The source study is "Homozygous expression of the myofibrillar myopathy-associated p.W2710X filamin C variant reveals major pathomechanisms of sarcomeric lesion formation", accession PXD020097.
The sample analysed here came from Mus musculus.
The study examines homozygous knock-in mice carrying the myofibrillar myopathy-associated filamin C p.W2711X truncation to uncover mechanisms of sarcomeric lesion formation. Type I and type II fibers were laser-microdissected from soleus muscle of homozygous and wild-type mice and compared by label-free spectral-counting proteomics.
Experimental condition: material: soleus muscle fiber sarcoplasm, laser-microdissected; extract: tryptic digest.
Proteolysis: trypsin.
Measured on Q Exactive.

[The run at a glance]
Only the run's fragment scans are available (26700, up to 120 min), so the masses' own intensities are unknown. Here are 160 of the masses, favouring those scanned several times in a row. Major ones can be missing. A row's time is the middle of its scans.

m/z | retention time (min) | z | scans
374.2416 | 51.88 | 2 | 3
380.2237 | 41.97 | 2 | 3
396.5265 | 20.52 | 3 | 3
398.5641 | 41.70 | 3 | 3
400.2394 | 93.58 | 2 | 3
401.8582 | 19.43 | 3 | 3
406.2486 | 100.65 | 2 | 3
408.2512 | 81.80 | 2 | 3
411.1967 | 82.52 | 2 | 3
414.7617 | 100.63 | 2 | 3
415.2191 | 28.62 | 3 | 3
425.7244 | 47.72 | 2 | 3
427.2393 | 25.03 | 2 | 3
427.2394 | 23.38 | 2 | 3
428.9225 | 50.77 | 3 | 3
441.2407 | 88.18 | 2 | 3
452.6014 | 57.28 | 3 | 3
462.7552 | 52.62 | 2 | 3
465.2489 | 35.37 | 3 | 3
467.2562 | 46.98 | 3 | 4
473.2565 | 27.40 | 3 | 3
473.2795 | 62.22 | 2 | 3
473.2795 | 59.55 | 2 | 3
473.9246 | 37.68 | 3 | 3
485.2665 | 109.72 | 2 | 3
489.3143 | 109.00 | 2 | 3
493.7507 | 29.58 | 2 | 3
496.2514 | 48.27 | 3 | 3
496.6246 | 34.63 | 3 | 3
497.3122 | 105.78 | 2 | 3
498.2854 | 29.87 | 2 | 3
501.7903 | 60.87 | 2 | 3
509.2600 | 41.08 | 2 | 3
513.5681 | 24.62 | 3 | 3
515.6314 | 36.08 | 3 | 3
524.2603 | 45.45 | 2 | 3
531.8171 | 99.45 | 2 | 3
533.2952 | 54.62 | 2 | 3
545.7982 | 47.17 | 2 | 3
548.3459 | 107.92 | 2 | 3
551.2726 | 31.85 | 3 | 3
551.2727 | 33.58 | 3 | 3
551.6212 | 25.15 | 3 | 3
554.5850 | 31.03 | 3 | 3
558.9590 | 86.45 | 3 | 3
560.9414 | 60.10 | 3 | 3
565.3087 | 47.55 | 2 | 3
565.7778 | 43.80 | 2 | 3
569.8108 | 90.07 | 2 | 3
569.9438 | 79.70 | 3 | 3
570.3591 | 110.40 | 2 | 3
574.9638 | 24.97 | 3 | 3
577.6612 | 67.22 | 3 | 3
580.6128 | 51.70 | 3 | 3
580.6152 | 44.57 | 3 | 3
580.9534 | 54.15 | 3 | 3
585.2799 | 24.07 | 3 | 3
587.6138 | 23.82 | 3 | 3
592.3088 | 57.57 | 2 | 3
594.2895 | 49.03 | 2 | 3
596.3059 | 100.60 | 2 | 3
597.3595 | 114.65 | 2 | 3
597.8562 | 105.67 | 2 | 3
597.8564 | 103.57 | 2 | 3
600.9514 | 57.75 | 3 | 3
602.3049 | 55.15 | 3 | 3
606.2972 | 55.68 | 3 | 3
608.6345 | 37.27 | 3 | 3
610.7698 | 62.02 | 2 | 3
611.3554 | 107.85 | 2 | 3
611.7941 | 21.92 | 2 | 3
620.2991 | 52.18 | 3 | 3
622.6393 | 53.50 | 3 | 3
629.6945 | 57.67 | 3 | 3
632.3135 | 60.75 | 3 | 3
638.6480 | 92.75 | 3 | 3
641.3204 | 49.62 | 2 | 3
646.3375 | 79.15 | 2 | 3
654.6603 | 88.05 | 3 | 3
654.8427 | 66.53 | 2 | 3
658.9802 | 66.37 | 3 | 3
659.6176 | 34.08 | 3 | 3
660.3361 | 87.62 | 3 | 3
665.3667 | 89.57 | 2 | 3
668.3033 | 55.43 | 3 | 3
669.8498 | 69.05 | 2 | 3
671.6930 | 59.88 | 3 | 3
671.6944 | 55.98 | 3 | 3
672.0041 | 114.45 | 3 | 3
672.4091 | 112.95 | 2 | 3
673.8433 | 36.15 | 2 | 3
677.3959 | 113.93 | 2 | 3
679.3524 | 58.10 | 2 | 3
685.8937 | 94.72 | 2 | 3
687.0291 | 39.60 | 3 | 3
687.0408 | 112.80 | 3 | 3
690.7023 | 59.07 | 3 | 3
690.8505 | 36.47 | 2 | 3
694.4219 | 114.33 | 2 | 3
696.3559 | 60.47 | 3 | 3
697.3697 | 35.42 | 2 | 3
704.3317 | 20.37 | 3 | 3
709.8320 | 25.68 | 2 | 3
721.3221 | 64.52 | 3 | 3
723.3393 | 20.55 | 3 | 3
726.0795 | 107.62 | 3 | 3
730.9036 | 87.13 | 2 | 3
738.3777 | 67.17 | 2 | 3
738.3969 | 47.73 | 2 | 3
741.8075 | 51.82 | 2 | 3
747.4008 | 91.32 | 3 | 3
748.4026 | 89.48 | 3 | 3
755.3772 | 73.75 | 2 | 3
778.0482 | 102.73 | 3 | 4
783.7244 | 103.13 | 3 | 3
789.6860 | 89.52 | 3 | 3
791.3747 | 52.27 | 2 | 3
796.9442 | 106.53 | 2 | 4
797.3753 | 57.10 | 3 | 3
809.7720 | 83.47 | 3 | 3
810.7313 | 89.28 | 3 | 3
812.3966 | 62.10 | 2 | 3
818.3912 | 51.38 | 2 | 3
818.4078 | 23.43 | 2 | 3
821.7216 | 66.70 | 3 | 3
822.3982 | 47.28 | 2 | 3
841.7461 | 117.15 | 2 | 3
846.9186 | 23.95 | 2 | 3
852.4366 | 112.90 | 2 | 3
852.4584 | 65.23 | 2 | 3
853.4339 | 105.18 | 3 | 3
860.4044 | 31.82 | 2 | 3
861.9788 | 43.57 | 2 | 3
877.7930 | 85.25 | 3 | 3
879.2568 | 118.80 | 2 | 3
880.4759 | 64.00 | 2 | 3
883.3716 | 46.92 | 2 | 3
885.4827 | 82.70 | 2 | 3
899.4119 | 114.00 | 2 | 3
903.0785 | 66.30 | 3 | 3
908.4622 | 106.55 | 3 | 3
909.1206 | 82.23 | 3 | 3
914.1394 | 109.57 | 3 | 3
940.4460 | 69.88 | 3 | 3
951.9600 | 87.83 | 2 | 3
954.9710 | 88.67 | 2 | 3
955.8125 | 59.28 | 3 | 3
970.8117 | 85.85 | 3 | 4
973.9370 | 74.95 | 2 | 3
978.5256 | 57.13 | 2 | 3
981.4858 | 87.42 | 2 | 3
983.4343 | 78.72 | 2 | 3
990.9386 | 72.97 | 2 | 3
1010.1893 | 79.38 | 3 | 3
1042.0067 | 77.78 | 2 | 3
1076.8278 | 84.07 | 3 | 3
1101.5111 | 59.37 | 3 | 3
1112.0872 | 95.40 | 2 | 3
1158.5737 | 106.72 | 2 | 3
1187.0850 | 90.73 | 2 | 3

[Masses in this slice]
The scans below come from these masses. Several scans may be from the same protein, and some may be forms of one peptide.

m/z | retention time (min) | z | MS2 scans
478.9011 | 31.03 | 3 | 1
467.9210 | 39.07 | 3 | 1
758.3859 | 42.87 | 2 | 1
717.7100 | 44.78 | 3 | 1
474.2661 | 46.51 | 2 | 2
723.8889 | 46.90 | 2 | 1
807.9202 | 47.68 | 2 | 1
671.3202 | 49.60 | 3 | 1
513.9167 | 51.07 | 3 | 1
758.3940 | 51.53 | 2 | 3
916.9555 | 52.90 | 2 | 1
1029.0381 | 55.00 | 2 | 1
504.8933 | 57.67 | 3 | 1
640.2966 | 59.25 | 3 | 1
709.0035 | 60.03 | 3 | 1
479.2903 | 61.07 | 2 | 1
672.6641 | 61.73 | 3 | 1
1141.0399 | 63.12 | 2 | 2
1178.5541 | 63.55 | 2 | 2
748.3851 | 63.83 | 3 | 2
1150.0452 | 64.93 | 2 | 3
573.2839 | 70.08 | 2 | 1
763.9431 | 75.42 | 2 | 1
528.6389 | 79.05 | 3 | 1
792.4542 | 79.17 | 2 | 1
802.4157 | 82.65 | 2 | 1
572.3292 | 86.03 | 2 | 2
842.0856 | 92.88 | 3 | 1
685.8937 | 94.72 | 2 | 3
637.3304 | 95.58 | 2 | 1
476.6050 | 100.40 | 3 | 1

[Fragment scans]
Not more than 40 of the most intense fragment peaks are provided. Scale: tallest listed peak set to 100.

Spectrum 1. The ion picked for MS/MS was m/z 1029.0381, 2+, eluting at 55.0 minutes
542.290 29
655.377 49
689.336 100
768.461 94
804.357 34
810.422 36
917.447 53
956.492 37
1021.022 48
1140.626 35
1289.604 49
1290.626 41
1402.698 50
Proposed peptide: KGAEK(fo)LLGSLDIDHNQYK 0.30 or K(fo)GAEKLLGSLDIDHNQYK 0.05
Source protein: Myosin-7 (Myh7, Q91Z83) (or a close relative), if the peptide is right
Peak annotations, assuming the first:
689.336	y(5)
768.461	b(7)
917.447	y(7)
1402.698	y(12)
655.377	b(6)
1289.604	y(11)
810.422	b(15)(2+)
1140.626	b(11)
804.357	y(6)
542.290	b(5)

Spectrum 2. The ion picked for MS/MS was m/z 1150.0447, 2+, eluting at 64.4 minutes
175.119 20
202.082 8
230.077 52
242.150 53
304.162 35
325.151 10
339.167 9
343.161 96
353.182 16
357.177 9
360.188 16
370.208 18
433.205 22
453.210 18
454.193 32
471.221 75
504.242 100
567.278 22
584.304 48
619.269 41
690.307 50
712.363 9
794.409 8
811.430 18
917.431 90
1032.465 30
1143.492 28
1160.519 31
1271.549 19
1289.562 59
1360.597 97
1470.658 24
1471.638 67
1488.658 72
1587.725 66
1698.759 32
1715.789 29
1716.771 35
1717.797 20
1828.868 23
Proposed peptide: NDLQLQVQAEQDNLADAEER 0.99
Source protein: Myosin-7 (Myh7, Q91Z83)
Peak annotations:
504.242	y(4)
1360.597	y(12)
343.161	b(3)
917.431	y(8)
471.221	b(4)
1488.658	y(13)
1471.638	y(13)-17
1587.725	y(14)
1289.562	y(11)
242.150	internal LQ
230.077	b(2)
690.307	y(6)
584.304	b(5)
619.269	y(5)
304.162	y(2)
1698.759	y(15)-17
454.193	b(4)-17
1160.519	y(10)
1032.465	y(9)
1715.789	y(15)
1143.492	y(10)-17
1470.658	y(13)-18
1828.868	y(16)
433.205	y(3)
567.278	b(5)-17
175.119	y(1)
1271.549	y(11)-18
370.208	internal QLQ
811.430	b(7)
453.210	b(4)-18
325.151	b(3)-18
712.363	b(6)
357.177	internal DLQ
202.082	a(2)
794.409	b(7)-17

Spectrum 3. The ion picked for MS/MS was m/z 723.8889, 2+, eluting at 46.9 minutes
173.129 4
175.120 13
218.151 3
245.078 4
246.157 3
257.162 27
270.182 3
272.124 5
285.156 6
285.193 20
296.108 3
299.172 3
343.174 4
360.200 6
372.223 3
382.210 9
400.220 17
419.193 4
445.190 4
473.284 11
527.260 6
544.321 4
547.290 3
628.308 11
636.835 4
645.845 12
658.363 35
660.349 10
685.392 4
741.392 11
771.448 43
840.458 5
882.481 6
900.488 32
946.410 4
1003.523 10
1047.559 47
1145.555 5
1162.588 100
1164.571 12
Proposed peptide: K(fo)KDFELNALNAR 0.65 or (fo)-KKDFELNALNAR 0.25
Source protein: Myosin-7 (Myh7, Q91Z83)
Peak annotations, assuming the first:
1162.588	y(10)
1047.559	y(9)
771.448	y(7)
658.363	y(6)
900.488	y(8)
285.193	b(2)
400.220	b(3)
175.120	y(1)
645.845	y(11)(2+)
473.284	y(4)
382.210	b(3)-18
882.481	y(8)-18
360.200	y(3)
1145.555	y(10)-17
343.174	y(3)-17
636.835	b(11)(2+)
544.321	y(5)
299.172	internal LNA
547.290	b(4)
246.157	y(2)
372.223	a(3)

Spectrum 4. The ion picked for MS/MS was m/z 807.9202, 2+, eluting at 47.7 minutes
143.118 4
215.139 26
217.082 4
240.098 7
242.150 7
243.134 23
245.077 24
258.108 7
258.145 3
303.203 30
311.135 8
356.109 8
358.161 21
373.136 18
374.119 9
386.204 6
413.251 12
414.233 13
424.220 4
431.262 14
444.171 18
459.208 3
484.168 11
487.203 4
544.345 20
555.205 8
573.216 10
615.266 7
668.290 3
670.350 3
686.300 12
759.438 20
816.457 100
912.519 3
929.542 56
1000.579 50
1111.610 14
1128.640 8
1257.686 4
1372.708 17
Proposed peptide: IEDEQALGSQLQK(fo)K 0.90
Source protein: Myosin-7 (Myh7, Q91Z83)
Peak annotations:
816.457	y(7)
929.542	y(8)
1000.579	y(9)
303.203	y(2)
215.139	a(2)
245.077	internal ED
243.134	b(2)
358.161	b(3)
544.345	y(4)
759.438	y(6)
373.136	internal DEQ
444.171	internal DEQA
1372.708	y(12)
431.262	y(3)
1111.610	y(10)-17
414.233	y(3)-17
686.300	b(6)
413.251	y(3)-18
374.119	internal EDE
356.109	internal EDE-18
1128.640	y(10)
240.098	internal EQ-18
615.266	b(5)
242.150	internal QL
258.108	internal EQ
386.204	internal LGSQ
1257.686	y(11)
487.203	b(4)
217.082	internal ED-28
258.145	internal LGS
912.519	y(8)-17
459.208	a(4)
668.290	b(6)-18

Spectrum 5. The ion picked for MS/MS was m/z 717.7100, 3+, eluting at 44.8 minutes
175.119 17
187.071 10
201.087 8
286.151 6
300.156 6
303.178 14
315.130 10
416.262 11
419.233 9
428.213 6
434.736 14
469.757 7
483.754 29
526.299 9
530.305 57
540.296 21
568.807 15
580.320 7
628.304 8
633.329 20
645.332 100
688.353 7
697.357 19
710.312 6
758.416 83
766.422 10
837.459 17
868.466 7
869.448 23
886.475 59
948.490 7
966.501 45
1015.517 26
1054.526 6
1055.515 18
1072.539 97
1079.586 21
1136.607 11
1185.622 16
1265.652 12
Proposed peptide: KKHADSVAELGEQIDNLQR 0.99
Source protein: Myosin-7 (Myh7, Q91Z83) (or a close relative)
Peak annotations:
645.332	y(5)
1072.539	y(9)
758.416	y(6)
886.475	y(7)
530.305	y(4)
966.501	b(9)
483.754	b(9)(2+)
1015.517	y(8)
869.448	y(7)-17
540.296	b(10)(2+)
1079.586	b(10)
633.329	b(12)(2+)
697.357	b(13)(2+)
1055.515	y(9)-17
837.459	b(8)
175.119	y(1)
1185.622	y(10)
568.807	b(11)(2+)
434.736	y(7)-18(2+)
303.178	y(2)
1265.652	b(12)
1136.607	b(11)
416.262	y(3)
187.071	internal AD
315.130	internal GEQ
766.422	b(7)
419.233	b(8)(2+)
201.087	internal AE
628.304	y(5)-17
948.490	b(9)-18
688.353	b(13)-18(2+)
580.320	b(5)
868.466	y(7)-18
300.156	internal VAE
286.151	y(2)-17
428.213	internal LGEQ
1054.526	y(9)-18

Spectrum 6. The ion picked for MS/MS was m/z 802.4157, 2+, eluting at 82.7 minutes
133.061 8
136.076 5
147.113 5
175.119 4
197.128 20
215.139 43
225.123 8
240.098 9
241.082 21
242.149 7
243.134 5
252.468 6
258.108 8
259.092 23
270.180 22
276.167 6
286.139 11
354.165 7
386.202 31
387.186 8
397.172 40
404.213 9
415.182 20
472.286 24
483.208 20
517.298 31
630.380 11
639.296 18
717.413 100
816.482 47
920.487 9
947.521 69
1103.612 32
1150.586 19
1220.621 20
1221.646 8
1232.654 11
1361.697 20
Proposed peptide: ELEEK(fo)MVSLLQEK 0.90
Source protein: Myosin-7 (Myh7, Q91Z83) (or a close relative)
Peak annotations:
717.413	y(6)
947.521	y(8)
816.482	y(7)
215.139	a(2)
397.172	internal EEK(fo)-18
1103.612	y(9)
517.298	y(4)
386.202	y(3)-18
259.092	internal EE
241.082	internal EE-18
1361.697	y(11)
415.182	internal EEK(fo)
483.208	b(4)-18
639.296	b(5)-18
630.380	y(5)
286.139	internal EK(fo)
1232.654	y(10)
404.213	y(3)
240.098	internal QE-18
225.123	b(2)-18
258.108	internal QE
387.186	y(3)-17
242.149	internal LQ
354.165	b(3)-18
243.134	b(2)
147.113	y(1)

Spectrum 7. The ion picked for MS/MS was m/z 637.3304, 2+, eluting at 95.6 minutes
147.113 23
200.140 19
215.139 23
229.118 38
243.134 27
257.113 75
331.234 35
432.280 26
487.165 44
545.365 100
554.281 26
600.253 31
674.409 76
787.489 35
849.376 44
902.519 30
Proposed peptide: (fo)-DIDDLELTLAK 0.90
Source protein: Myosin-7 (Myh7, Q91Z83) (or a close relative)
Peak annotations:
545.365	y(5)
674.409	y(6)
257.113	b(2)
487.165	b(4)
229.118	a(2)
331.234	y(3)
787.489	y(7)
600.253	b(5)
902.519	y(8)
243.134	internal LE
432.280	y(4)
147.113	y(1)
215.139	internal LT
200.140	y(2)-18

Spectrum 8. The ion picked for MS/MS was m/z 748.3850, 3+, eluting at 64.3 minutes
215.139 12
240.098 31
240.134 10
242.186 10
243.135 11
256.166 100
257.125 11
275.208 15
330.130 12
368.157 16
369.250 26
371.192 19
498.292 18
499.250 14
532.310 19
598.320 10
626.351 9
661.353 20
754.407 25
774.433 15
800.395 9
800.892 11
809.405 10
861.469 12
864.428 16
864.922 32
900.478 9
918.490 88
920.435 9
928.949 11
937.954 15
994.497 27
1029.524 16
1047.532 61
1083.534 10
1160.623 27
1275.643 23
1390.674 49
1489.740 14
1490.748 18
Proposed peptide: (fo)-VKLEQQVDDLEGSLEQEKK 0.60 or VK(fo)LEQQVDDLEGSLEQEKK 0.30
Source protein: Myosin-7 (Myh7, Q91Z83) (or a close relative)
Peak annotations, assuming the first:
256.166	b(2)
918.490	y(8)
1047.532	y(9)
1390.674	y(12)
864.922	y(15)-17(2+)
994.497	y(17)(2+)
1160.623	y(10)
369.250	b(3)
754.407	b(6)
1275.643	y(11)
661.353	y(5)
371.192	internal LEQ
532.310	y(4)
1490.748	y(13) isotope
498.292	b(4)
864.428	y(15)-18(2+)
1029.524	y(9)-18
275.208	y(2)
774.433	y(6)
937.954	y(16)(2+)
499.250	internal LEQQ
1489.740	y(13)
330.130	internal VDD
215.139	internal LE-28
861.469	y(7)
257.125	internal QQ
800.892	y(14)-17(2+)
243.135	internal LE
928.949	y(16)-18(2+)
1083.534	b(9)
242.186	internal KL
809.405	y(14)(2+)
900.478	y(8)-18
800.395	y(14)-18(2+)
626.351	b(5)

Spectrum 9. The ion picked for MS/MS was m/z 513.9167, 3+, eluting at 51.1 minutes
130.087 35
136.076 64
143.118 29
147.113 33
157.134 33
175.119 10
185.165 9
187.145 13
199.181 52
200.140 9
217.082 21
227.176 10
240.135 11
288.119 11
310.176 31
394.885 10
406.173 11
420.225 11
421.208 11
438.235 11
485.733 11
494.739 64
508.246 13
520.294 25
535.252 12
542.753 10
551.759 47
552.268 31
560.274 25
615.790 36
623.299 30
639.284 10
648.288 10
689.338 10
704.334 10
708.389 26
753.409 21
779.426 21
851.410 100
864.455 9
Proposed peptide: LLGSLDIDHNQYK, carrying an aluminium ion in place of three protons (+23.958 Da) at an undetermined site 0.90
Source protein: Myosin-7 (Myh7, Q91Z83) (or a close relative)
Peak annotations:
851.410	b(8)
494.739	b(9)(2+)
136.076	imm. Y
199.181	a(2)
551.759	b(10)(2+)
615.790	b(11)(2+)
130.087	y(1)-17
147.113	y(1)
310.176	y(2)
623.299	b(6)
508.246	precursor-17(3+)
535.252	y(4)-17
420.225	y(3)-18
406.173	internal NQY
485.733	b(9)-18(2+)
421.208	y(3)-17
438.235	y(3)
542.753	b(10)-18(2+)
689.338	y(5)
648.288	y(11)-18(2+)
227.176	b(2)

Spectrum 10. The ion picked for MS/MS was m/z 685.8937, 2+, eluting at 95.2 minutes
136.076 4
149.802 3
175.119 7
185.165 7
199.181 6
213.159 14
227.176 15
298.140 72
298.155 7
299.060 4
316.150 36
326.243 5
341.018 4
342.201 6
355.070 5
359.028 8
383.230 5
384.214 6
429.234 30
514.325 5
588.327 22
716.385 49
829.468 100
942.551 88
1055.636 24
Proposed peptide: DSLLIIQWNIR 0.99
Source protein: Myosin-7 (Myh7, Q91Z83)
Peak annotations:
829.468	y(6)
942.551	y(7)
298.140	b(3)-18
716.385	y(5)
316.150	b(3)
429.234	b(4)
1055.636	y(8)
588.327	y(4)
227.176	internal LL
175.119	y(1)
199.181	internal LL-28

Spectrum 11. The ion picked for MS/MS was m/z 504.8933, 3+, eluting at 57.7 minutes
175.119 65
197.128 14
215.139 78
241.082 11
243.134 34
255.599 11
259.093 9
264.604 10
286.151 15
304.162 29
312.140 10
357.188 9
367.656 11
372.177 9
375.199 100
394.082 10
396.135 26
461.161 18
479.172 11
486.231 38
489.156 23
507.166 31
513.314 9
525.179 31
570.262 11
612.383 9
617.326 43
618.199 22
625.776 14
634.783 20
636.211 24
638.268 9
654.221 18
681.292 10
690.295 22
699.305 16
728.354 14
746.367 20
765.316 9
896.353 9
Proposed peptide: IEELEEEIEAER, carrying an aluminium ion in place of three protons (+23.958 Da) at an undetermined site 0.45 or IEELEEELEAER plus an aluminium ion in place of three protons (+23.958 Da), site not determined 0.45
Source protein: Myosin-7 (Myh7, Q91Z83) (or a close relative)
Peak annotations, assuming the first:
375.199	y(3)
215.139	a(2)
175.119	y(1)
617.326	y(5)
486.231	y(4)-18
243.134	b(2)
525.179	internal EELE(al)
304.162	y(2)
396.135	internal ELE(al)
746.367	y(6)
286.151	y(2)-18
728.354	y(6)-18
241.082	internal EE-18
638.268	b(5)
896.353	b(7)
259.093	internal EE
357.188	y(3)-18
372.177	b(3)

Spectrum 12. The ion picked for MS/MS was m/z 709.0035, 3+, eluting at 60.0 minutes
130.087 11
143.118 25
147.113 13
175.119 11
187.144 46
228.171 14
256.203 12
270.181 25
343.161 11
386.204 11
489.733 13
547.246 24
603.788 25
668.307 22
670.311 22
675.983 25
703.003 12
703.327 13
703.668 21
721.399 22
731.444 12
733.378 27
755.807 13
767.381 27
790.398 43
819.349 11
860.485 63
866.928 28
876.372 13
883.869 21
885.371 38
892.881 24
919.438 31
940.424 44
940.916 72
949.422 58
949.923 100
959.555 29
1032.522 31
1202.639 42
Proposed peptide: VKLEQQVDDLEGSLEQEK, carrying a calcium ion in place of two protons (+37.947 Da) at an undetermined site 0.40
Source protein: Myosin-7 (Myh7, Q91Z83) (or a close relative), if the peptide is right
Peak annotations:
949.923	y(16)(2+) isotope
940.916	y(16)-17(2+)
949.422	y(16)(2+)
940.424	y(16)-18(2+)
790.398	y(7)
1032.522	y(9)
919.438	y(8)
733.378	y(6)
603.788	b(10)(2+)
675.983	y(17)(3+)
892.881	y(15)(2+)
547.246	b(9)(2+)
668.307	b(11)(2+)
883.869	y(15)-18(2+)
228.171	b(2)
489.733	b(8)(2+)
147.113	y(1)
703.327	precursor-17(3+)
703.003	precursor-18(3+)
130.087	y(1)-17
343.161	internal QVD
386.204	y(3)-18

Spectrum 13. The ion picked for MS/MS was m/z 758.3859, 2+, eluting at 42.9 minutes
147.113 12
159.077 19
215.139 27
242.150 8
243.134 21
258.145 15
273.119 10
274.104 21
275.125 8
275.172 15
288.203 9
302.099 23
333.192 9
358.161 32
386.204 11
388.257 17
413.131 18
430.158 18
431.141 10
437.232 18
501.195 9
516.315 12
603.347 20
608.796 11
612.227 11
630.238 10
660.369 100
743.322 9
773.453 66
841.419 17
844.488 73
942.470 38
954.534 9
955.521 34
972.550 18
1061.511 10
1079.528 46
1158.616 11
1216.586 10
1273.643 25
Compared with scan 4, the neutral mass is about 99.07 Da lighter. The peaks in common include that scan's b(2) and b(3). Moved by the same mass: scan 4's y(6) to 660.369, y(11) to 1158.616 (y(10) here), y(12) to 1273.643 (y(11) here).
Proposed peptide: IEDE(cam)QALGSQLQK 0.90
Source protein: Myosin-7 (Myh7, Q91Z83)
Peak annotations:
660.369	y(6)
844.488	y(8)
773.453	y(7)
955.521	y(9)-17
358.161	b(3)
215.139	a(2)
1273.643	y(11)
302.099	internal DE(cam)
243.134	b(2)
274.104	internal DE(cam)-28
603.347	y(5)
972.550	y(9)
413.131	internal EDE(cam)-18
430.158	internal DE(cam)Q
388.257	y(3)
258.145	y(2)-17
275.172	y(2)
516.315	y(4)
147.113	y(1)
386.204	internal LGSQ
1158.616	y(10)
273.119	internal GSQ
431.141	internal EDE(cam)
501.195	internal DE(cam)QA
743.322	b(6)
954.534	y(9)-18
242.150	internal QL

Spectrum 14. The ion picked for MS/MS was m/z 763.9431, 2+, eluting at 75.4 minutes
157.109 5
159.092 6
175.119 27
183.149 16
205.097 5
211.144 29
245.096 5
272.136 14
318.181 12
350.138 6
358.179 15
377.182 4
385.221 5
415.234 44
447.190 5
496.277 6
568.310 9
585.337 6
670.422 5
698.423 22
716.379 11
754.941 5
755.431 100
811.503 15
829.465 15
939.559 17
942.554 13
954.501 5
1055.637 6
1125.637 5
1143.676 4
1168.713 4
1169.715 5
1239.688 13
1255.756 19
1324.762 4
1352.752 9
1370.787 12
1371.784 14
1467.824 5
Compared with scan 10, the neutral mass is about 156.10 Da heavier. The peaks in common include that scan's y(1), y(5), y(6), y(7) and y(8). Moved by the same mass: scan 10's b(4) to 585.337 (b(5) here).
Proposed peptide: RDSLLIIQWNIR 0.99
Source protein: Myosin-7 (Myh7, Q91Z83)
Peak annotations:
755.431	precursor-17(2+)
415.234	y(6)(2+)
175.119	y(1)
698.423	b(6)
1255.756	y(10)
939.559	b(8)
811.503	b(7)
829.465	y(6)
1371.784	y(11) isotope
272.136	b(2)
1239.688	b(10)
942.554	y(7)
1370.787	y(11)
716.379	y(5)
568.310	b(5)-17
1352.752	b(11)
585.337	b(5)
1055.637	y(8)
159.092	imm. W
1169.715	y(9) isotope
754.941	precursor-18(2+)
1125.637	b(9)
385.221	y(3)-17
670.422	a(6)
157.109	y(1)-18
1168.713	y(9)

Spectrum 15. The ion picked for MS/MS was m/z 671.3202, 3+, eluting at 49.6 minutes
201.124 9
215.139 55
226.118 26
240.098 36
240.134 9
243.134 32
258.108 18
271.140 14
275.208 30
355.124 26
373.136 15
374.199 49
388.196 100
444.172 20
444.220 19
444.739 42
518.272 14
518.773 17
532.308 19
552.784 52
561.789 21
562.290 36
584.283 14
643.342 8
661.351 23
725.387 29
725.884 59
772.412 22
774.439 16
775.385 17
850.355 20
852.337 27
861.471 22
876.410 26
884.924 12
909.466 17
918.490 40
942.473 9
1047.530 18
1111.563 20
Proposed peptide: LEQQVDDLEGSLEQEKK + an aluminium ion in place of three protons (+23.958 Da) (site open) 0.90
Source protein: Myosin-7 (Myh7, Q91Z83) (or a close relative)
Peak annotations:
215.139	a(2)
918.490	y(8)
243.134	b(2)
275.208	y(2)
852.337	b(7)
876.410	y(15)-18(2+)
661.351	y(5)
861.471	y(7)
532.308	y(4)
1047.530	y(9)
774.439	y(6)
643.342	y(5)-18

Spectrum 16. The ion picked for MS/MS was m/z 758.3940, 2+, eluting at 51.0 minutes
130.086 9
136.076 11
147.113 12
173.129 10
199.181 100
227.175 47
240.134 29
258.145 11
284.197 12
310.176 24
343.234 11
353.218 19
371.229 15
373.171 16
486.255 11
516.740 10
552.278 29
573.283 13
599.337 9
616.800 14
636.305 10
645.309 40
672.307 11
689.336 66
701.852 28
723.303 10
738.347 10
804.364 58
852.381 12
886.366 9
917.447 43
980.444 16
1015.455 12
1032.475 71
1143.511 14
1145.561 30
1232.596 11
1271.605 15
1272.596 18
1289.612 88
Relative to scan 9, the neutral mass is about 23.95 Da lighter. Shared peaks include that scan's b(2), y(1), y(2) and y(5). Moved by the same mass: scan 9's b(6) to 599.337.
Proposed peptide: LLGSLDIDHNQYK 0.99
Source protein: Myosin-7 (Myh7, Q91Z83) (or a close relative)
Peak annotations:
199.181	a(2)
1289.612	y(11)
1032.475	y(8)
689.336	y(5)
804.364	y(6)
227.175	b(2)
917.447	y(7)
645.309	y(11)(2+)
1145.561	y(9)
552.278	y(4)
240.134	internal LGS-18
701.852	y(12)(2+)
310.176	y(2)
353.218	b(4)-18
1272.596	y(11)-17
373.171	internal GSLD
1271.605	y(11)-18
371.229	b(4)
616.800	y(10)(2+)
573.283	y(9)(2+)
147.113	y(1)
284.197	b(3)
1015.455	y(8)-17
1232.596	y(10)
136.076	imm. Y
672.307	y(5)-17
343.234	a(4)
258.145	internal LGS
516.740	y(8)(2+)
636.305	y(11)-18(2+)
599.337	b(6)
130.086	y(1)-17

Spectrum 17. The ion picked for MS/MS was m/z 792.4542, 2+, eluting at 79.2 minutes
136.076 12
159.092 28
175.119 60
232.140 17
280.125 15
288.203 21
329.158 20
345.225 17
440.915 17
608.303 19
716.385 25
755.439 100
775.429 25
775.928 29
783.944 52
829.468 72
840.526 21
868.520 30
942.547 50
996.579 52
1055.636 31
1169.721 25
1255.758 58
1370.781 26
Relative to scan 14, this peptide measures about 57.02 Da heavier. The peaks in common include that scan's y(1), y(5), y(6), y(7), y(8), y(10) and y(11). Moved by the same mass: scan 14's b(2) to 329.158, b(6) to 755.439, b(7) to 868.520, b(8) to 996.579.
Proposed peptide: (cam)-RDSLLIIQWNIR 0.90
Source protein: Myosin-7 (Myh7, Q91Z83)
Peak annotations:
755.439	b(6)
829.468	y(6)
175.119	y(1)
1255.758	y(10)
783.944	precursor-17(2+)
996.579	b(8)
942.547	y(7)
1055.636	y(8)
868.520	b(7)
159.092	imm. W
1370.781	y(11)
716.385	y(5)
288.203	y(2)
840.526	a(7)
329.158	b(2)

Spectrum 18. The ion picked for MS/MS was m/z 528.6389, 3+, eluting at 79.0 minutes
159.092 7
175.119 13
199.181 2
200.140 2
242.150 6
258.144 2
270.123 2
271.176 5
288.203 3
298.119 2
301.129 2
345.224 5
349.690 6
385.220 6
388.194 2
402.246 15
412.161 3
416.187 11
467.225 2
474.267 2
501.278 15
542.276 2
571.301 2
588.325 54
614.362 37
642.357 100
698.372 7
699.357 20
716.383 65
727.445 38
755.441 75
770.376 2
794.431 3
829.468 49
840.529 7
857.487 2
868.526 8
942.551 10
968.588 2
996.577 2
Same neutral mass as scan 17, at another charge and at about the same time. Shared peaks include that scan's b(6), b(7), b(8), y(1), y(2), y(5), y(6) and y(7).
Proposed peptide: (cam)-RDSLLIIQWNIR 0.60 or RD(cam)SLLIIQWNIR 0.05
Source protein: Myosin-7 (Myh7, Q91Z83), if the peptide is right
Peak annotations, assuming the first:
642.357	b(5)
755.441	b(6)
716.383	y(5)
588.325	y(4)
829.468	y(6)
727.445	a(6)
614.362	a(5)
699.357	y(5)-17
402.246	y(3)
175.119	y(1)
416.187	b(3)
942.551	y(7)
868.526	b(7)
840.529	a(7)
159.092	imm. W
242.150	internal IQ
385.220	y(3)-17
271.176	y(2)-17
288.203	y(2)
301.129	internal WN
542.276	internal IQWN
968.588	a(8)
996.577	b(8)
571.301	y(4)-17
388.194	a(3)

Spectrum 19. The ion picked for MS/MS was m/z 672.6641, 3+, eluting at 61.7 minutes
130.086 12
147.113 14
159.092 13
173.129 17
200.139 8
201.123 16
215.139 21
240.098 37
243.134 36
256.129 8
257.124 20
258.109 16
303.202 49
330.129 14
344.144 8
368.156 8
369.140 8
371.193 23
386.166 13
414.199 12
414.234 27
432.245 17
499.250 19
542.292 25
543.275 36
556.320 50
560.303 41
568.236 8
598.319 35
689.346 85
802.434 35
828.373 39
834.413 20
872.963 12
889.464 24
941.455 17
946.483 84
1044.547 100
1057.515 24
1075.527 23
Proposed peptide: LEQQVDDLEGSLEQEK(fo)K 0.90
Source protein: Myosin-7 (Myh7, Q91Z83) (or a close relative)
Peak annotations:
689.346	y(5)
946.483	y(8)
303.202	y(2)
560.303	y(4)
828.373	b(7)
240.098	internal EQ-18
543.275	y(4)-17
243.134	b(2)
802.434	y(6)
598.319	b(5)
414.234	y(3)-18
542.292	y(4)-18
889.464	y(7)
1057.515	y(9)-18
1075.527	y(9)
371.193	b(3)
215.139	a(2)
257.124	internal QQ
499.250	b(4)
173.129	internal SL-28
432.245	y(3)
941.455	b(8)
201.123	internal SL
258.109	internal EQ
147.113	y(1)
330.129	internal VDD
386.166	internal EQQ
130.086	y(1)-17
414.199	internal QEK(fo)
344.144	internal DDL
368.156	internal EQQ-18

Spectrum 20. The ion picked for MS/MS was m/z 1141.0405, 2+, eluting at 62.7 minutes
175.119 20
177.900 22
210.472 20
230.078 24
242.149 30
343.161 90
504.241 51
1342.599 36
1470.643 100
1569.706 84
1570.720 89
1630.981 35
Proposed peptide: NDLQLQVQAEQDNLAD(-h2o)AEER 0.15 or NDLQLQVQAEQD(-h2o)NLADAEER 0.15 or NDLQLQVQAE(-h2o)QDNLADAEER 0.05
Source protein: Myosin-7 (Myh7, Q91Z83), if the peptide is right
Peak annotations, assuming the first:
1470.643	y(13)
343.161	b(3)
1570.720	y(14) isotope
1569.706	y(14)
504.241	y(4)
1342.599	y(12)
242.149	internal LQ
230.078	b(2)
175.119	y(1)

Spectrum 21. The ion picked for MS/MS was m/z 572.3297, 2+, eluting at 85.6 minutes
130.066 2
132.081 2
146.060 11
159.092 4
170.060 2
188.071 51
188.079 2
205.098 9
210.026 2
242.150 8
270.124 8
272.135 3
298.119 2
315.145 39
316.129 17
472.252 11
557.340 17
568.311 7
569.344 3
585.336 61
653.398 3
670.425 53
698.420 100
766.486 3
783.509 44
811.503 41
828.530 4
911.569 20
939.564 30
Relative to scan 14, this peptide measures about 383.23 Da lighter. The peaks in common include scan 14's b(2), b(5), b(6), b(7) and b(8).
Proposed peptide: RDSLLIIQW 0.99
Source protein: Myosin-7 (Myh7, Q91Z83)
Peak annotations:
698.420	b(6)
585.336	b(5)
670.425	a(6)
783.509	a(7)
811.503	b(7)
315.145	y(2)-18
939.564	b(8)
911.569	a(8)
557.340	a(5)
316.129	y(2)-17
472.252	b(4)
205.098	y(1)
242.150	internal IQ
568.311	b(5)-17
159.092	imm. W
272.135	b(2)

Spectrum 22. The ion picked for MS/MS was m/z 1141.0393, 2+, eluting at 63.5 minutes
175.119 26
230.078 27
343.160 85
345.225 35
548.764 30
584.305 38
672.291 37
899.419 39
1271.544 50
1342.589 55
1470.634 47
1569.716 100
Compared with scan 2, this peptide measures about 18.01 Da lighter. The peaks in common include that scan's b(2), b(3), b(5) and y(1). Moved by the same mass: scan 2's y(6) to 672.291, y(8) to 899.419, y(11) to 1271.544, y(12) to 1342.589, y(13) to 1470.634.
Proposed peptide: NDLQLQVQAEQDNLAD(-h2o)AEER 0.55 or NDLQLQVQAEQDNLADAE(-h2o)ER 0.15 or NDLQLQVQAEQDNLADAEE(-h2o)R 0.15
Source protein: Myosin-7 (Myh7, Q91Z83)
Peak annotations, assuming the first:
1569.716	y(14)
343.160	b(3)
1342.589	y(12)
1271.544	y(11)
1470.634	y(13)
899.419	y(8)
584.305	b(5)
672.291	y(6)
230.078	b(2)
175.119	y(1)

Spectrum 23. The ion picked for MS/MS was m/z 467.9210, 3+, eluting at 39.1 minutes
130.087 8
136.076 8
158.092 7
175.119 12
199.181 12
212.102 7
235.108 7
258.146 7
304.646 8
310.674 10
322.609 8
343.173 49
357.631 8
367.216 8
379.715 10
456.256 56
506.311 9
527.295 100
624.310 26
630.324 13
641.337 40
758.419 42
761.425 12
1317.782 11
Proposed peptide: KKDFELNALN(-nh3)AR 0.35
Source protein: Myosin-7 (Myh7, Q91Z83), if the peptide is right
Peak annotations:
527.295	y(5)
456.256	y(4)
343.173	y(3)
641.337	y(6)
624.310	y(6)-17
630.324	b(5)-18
761.425	b(6)
175.119	y(1)
158.092	y(1)-17

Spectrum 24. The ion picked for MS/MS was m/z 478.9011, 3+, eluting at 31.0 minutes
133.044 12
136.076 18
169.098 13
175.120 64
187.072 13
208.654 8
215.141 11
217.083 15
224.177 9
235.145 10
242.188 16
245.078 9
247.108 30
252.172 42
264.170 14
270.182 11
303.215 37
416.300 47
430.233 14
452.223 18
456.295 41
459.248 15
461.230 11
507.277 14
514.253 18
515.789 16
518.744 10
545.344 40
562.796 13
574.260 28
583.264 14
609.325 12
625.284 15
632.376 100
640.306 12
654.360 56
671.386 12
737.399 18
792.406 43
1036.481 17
Proposed peptide: (fo)-KLEDEC(cam)SELKR 0.75 or K(fo)LEDEC(cam)SELKR 0.15
Source protein: Myosin-7 (Myh7, Q91Z83)
Peak annotations, assuming the first:
632.376	y(5)
175.120	y(1)
416.300	y(3)
792.406	y(6)
252.172	b(2)-18
545.344	y(4)
303.215	y(2)
574.260	y(9)-18(2+)
452.223	y(7)-18(2+)
514.253	b(4)
1036.481	y(8)
242.188	a(2)
625.284	b(5)-18
217.083	internal SE
264.170	y(4)-18(2+)
583.264	y(9)(2+)
133.044	imm. C(cam)
461.230	y(7)(2+)
270.182	b(2)
518.744	y(8)(2+)
245.078	internal ED
208.654	y(3)(2+)

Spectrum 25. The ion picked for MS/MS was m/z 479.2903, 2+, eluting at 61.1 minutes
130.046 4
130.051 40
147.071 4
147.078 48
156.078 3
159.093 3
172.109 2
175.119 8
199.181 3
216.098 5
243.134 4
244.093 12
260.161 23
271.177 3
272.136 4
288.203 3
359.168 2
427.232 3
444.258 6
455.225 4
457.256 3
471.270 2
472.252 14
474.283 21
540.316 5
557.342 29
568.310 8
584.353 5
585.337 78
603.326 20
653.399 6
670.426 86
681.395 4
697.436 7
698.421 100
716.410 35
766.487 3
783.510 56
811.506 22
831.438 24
Compared with scan 21, the neutral mass is about 186.08 Da lighter. Shared peaks include scan 21's b(2), b(4), b(5), b(6) and b(7).
Proposed peptide: RDSLLIIQ 0.99
Source protein: Myosin-7 (Myh7, Q91Z83)
Peak annotations:
698.421	b(6)
670.426	a(6)
585.337	b(5)
783.510	a(7)
147.078	y(1)
130.051	y(1)-17
557.342	a(5)
260.161	y(2)
811.506	b(7)
472.252	b(4)
568.310	b(5)-17
444.258	a(4)
681.395	b(6)-17
455.225	b(4)-17
243.134	y(2)-17
272.136	b(2)
359.168	b(3)

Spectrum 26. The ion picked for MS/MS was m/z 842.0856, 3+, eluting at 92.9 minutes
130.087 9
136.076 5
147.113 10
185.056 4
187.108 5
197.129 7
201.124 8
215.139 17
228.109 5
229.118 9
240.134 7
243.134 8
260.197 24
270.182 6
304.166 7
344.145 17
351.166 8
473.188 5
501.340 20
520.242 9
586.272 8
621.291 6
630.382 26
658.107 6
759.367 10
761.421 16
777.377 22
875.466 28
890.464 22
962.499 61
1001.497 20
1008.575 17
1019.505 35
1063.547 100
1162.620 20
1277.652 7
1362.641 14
Proposed peptide: EKSEFK(fo)LELDDVTSNMEQIIK 0.90
Source protein: Myosin-7 (Myh7, Q91Z83) (or a close relative)
Peak annotations:
1063.547	y(9)
962.499	y(8)
1019.505	b(8)
875.466	y(7)
630.382	y(5)
260.197	y(2)
890.464	b(7)
777.377	b(6)
1162.620	y(10)
1001.497	b(8)-18
501.340	y(4)
344.145	internal LDD
215.139	internal LE-28
761.421	y(6)
1362.641	b(11)
759.367	b(6)-18
147.113	y(1)
520.242	internal SEFK(fo)
229.118	internal LD
130.087	y(1)-17
243.134	internal LE
201.124	internal VT
1277.652	y(11)
240.134	b(2)-18
304.166	internal FK(fo)
621.291	b(5)
270.182	internal K(fo)L
473.188	internal ELDD

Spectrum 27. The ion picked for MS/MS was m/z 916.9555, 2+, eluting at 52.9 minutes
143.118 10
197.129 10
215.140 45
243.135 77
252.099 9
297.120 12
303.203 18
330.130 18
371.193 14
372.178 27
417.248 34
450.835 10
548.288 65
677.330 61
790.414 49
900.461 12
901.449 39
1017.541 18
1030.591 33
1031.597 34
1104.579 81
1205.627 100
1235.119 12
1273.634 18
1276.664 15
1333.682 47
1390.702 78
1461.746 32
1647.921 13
Proposed peptide: LEEAGGATSVQIEMNK(fo)K 0.90
Source protein: Myosin-7 (Myh7, Q91Z83) (or a close relative)
Peak annotations:
1205.627	y(10)
1104.579	y(9)
1390.702	y(13)
243.135	b(2)
548.288	y(4)
677.330	y(5)
790.414	y(6)
1333.682	y(12)
215.140	a(2)
901.449	y(7)-17
417.248	y(3)
1461.746	y(14)
372.178	b(3)
303.203	y(2)
1017.541	y(8)
330.130	internal EEA
1276.664	y(11)
371.193	internal QIE
900.461	y(7)-18

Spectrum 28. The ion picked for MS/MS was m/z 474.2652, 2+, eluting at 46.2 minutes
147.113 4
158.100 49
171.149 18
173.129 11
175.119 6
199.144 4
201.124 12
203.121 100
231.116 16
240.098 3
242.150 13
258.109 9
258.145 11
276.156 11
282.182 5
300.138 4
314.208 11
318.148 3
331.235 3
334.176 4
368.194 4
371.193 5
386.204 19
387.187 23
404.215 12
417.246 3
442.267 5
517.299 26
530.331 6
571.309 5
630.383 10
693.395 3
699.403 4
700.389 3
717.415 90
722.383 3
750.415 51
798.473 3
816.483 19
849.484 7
Against scan 6, this peptide measures about 656.30 Da lighter. Shared peaks include that scan's y(1), y(3), y(4), y(5), y(6) and y(7).
Proposed peptide: MVSLLQEK 0.99
Source protein: Myosin-7 (Myh7, Q91Z83) (or a close relative)
Peak annotations:
203.121	a(2)
717.415	y(6)
517.299	y(4)
387.187	y(3)-17
386.204	y(3)-18
816.483	y(7)
231.116	b(2)
242.150	internal LQ
404.215	y(3)
201.124	internal SL
173.129	internal SL-28
314.208	internal SLL
276.156	y(2)
258.145	y(2)-18
630.383	y(5)
258.109	internal QE
371.193	internal LQE
442.267	internal SLLQ
300.138	b(3)-18
147.113	y(1)
699.403	y(6)-18
700.389	y(6)-17
240.098	internal QE-18
318.148	b(3)
798.473	y(7)-18
Probably mixed in: VVGYIIER (2+), giving y(1) 175.119, b(2) 199.144, y(3) 417.246, y(4) 530.331, y(5) 693.395, y(6) 750.415, y(7) 849.484

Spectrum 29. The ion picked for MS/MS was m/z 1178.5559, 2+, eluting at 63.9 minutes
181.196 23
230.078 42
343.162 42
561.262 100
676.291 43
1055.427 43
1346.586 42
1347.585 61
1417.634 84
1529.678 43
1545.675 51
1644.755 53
Proposed peptide: NDLQLQVQAEQDNLADAE(cam)ER 0.20 or NDLQLQVQAEQDNLADAEE(cam)R 0.20
Source protein: Myosin-7 (Myh7, Q91Z83), if the peptide is right
Peak annotations, assuming the first:
561.262	y(4)
1417.634	y(12)
1347.585	y(11) isotope
1644.755	y(14)
1545.675	y(13)
676.291	y(5)
343.162	b(3)
1346.586	y(11)
230.078	b(2)

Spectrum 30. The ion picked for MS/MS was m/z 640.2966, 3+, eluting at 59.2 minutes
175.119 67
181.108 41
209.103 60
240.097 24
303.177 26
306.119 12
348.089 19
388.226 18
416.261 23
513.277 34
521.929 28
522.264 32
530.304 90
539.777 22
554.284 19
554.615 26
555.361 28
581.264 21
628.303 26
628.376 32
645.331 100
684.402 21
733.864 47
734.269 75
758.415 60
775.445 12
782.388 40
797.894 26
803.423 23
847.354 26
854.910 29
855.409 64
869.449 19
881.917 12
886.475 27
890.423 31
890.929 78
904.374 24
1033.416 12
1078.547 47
Compared with scan 5, this peptide measures about 232.24 Da lighter. Shared peaks include scan 5's y(1), y(2), y(3), y(4), y(5), y(6) and y(7). Moved by the same mass: scan 5's b(9) to 734.269 (b(7) here), b(10) to 847.354 (b(8) here), b(11) to 904.374 (b(9) here), b(12) to 1033.416 (b(10) here).
Proposed peptide: HADSVAELGEQIDNLQR with an aluminium ion in place of three protons (+23.958 Da) (unlocalised) 0.90
Source protein: Myosin-7 (Myh7, Q91Z83) (or a close relative)
Peak annotations:
645.331	y(5)
530.304	y(4)
734.269	b(7)
175.119	y(1)
209.103	b(2)
758.415	y(6)
181.108	a(2)
513.277	y(4)-17
886.475	y(7)
628.303	y(5)-17
303.177	y(2)
847.354	b(8)
904.374	b(9)
416.261	y(3)
581.264	b(6)
869.449	y(7)-17
1033.416	b(10)
306.119	b(3)-18

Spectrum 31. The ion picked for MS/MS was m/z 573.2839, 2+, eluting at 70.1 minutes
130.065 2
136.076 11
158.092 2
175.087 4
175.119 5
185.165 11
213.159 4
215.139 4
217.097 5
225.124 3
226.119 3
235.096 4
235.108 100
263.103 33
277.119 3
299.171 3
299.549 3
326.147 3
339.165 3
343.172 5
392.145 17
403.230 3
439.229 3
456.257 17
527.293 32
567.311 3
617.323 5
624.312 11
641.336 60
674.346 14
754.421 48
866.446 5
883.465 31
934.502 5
Proposed peptide: DFELNALN(-nh3)AR 0.75
Source protein: Myosin-7 (Myh7, Q91Z83), if the peptide is right
Peak annotations:
235.108	a(2)
641.336	y(6)
754.421	y(7)
263.103	b(2)
527.293	y(5)
883.465	y(8)
392.145	b(3)
456.257	y(4)
624.312	y(6)-17
175.119	y(1)
343.172	y(3)
439.229	y(4)-17
299.171	internal LNA
326.147	y(3)-17
277.119	internal FE
158.092	y(1)-17

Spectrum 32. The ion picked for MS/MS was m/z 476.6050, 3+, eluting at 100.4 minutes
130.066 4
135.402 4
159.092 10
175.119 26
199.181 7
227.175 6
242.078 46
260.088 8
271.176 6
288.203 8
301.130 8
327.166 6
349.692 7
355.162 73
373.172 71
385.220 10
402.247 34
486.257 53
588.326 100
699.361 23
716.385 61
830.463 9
Relative to scan 10, the neutral mass is about 57.02 Da heavier. The peaks in common include that scan's y(1), y(4) and y(5). Moved by the same mass: that scan's b(3) to 373.172, b(4) to 486.257.
Proposed peptide: (cam)-DSLLIIQWNIR 0.75
Source protein: Myosin-7 (Myh7, Q91Z83), if the peptide is right
Peak annotations:
588.326	y(4)
355.162	b(3)-18
373.172	b(3)
716.385	y(5)
486.257	b(4)
242.078	b(2)-18
402.247	y(3)
175.119	y(1)
699.361	y(5)-17
385.220	y(3)-17
159.092	imm. W
260.088	b(2)
301.130	internal WN
288.203	y(2)
199.181	internal LL-28
271.176	y(2)-17
227.175	internal LL

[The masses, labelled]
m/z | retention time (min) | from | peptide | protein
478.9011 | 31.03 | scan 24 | (fo)-KLEDEC(cam)SELKR (site uncertain) | Myh7
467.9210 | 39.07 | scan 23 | KKDFELNALN(-nh3)AR (only a guess) | Myh7, if the peptide is right
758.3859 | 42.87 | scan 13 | IEDE(cam)QALGSQLQK | Myh7
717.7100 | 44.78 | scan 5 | KKHADSVAELGEQIDNLQR | Myh7 (or a close relative)
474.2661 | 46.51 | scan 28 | MVSLLQEK | Myh7 (or a close relative)
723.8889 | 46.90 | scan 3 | K(fo)KDFELNALNAR (site uncertain) | Myh7
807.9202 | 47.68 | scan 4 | IEDEQALGSQLQK(fo)K | Myh7
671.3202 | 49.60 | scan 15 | LEQQVDDLEGSLEQEKK, carrying an aluminium ion in place of three protons (+23.958 Da) at an undetermined site | Myh7 (or a close relative)
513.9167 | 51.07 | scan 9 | LLGSLDIDHNQYK and an aluminium ion in place of three protons (+23.958 Da), position not fixed by the fragments | Myh7 (or a close relative)
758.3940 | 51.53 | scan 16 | LLGSLDIDHNQYK | Myh7 (or a close relative)
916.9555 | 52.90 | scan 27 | LEEAGGATSVQIEMNK(fo)K | Myh7 (or a close relative)
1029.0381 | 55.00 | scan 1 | KGAEK(fo)LLGSLDIDHNQYK (only a guess) | Myh7 (or a close relative), if the peptide is right
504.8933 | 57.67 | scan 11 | IEELEEEIEAER with an aluminium ion in place of three protons (+23.958 Da); the site is not settled (I or L uncertain) | Myh7 (or a close relative)
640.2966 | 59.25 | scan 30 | HADSVAELGEQIDNLQR and an aluminium ion in place of three protons (+23.958 Da), position not fixed by the fragments | Myh7 (or a close relative)
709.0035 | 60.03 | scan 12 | VKLEQQVDDLEGSLEQEK + a calcium ion in place of two protons (+37.947 Da) (site open) (only a guess) | Myh7 (or a close relative), if the peptide is right
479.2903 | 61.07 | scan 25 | RDSLLIIQ | Myh7
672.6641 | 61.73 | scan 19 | LEQQVDDLEGSLEQEK(fo)K | Myh7 (or a close relative)
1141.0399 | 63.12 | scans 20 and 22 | NDLQLQVQAEQDNLAD(-h2o)AEER (site uncertain) | Myh7
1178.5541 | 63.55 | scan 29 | NDLQLQVQAEQDNLADAE(cam)ER (only a guess) | Myh7, if the peptide is right
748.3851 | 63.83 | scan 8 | (fo)-VKLEQQVDDLEGSLEQEKK (site uncertain) | Myh7 (or a close relative)
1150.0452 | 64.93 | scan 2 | NDLQLQVQAEQDNLADAEER | Myh7
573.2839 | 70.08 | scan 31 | DFELNALN(-nh3)AR (uncertain) | Myh7, if the peptide is right
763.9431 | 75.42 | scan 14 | RDSLLIIQWNIR | Myh7
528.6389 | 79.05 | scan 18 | (cam)-RDSLLIIQWNIR (uncertain) | Myh7, if the peptide is right
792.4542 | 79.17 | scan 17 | (cam)-RDSLLIIQWNIR | Myh7
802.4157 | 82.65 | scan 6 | ELEEK(fo)MVSLLQEK | Myh7 (or a close relative)
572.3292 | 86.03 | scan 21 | RDSLLIIQW | Myh7
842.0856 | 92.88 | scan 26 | EKSEFK(fo)LELDDVTSNMEQIIK | Myh7 (or a close relative)
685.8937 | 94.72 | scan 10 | DSLLIIQWNIR | Myh7
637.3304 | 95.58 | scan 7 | (fo)-DIDDLELTLAK | Myh7 (or a close relative)
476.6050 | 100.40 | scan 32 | (cam)-DSLLIIQWNIR (uncertain) | Myh7, if the peptide is right

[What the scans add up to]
- Scans 2, 3, 4, 5, 6, 7, 8, 9, 10, 11, 13, 14, 15, 16, 17, 19, 21, 22, 24, 25, 26, 27, 28 and 30: 20 peptides of Myosin-7 (Myh7, Q91Z83). These scans cover residues 745-757, 808-819, 872-904, 942-963, 1025-1043, 1082-1107, 1115-1126, 1150-1166, 1194-1212 and 1220-1240 of its 1935 residues. 11 of the peptides could also come from a close relative. Scans 1, 12, 18, 20, 23, 29, 31 and 32 may belong here too.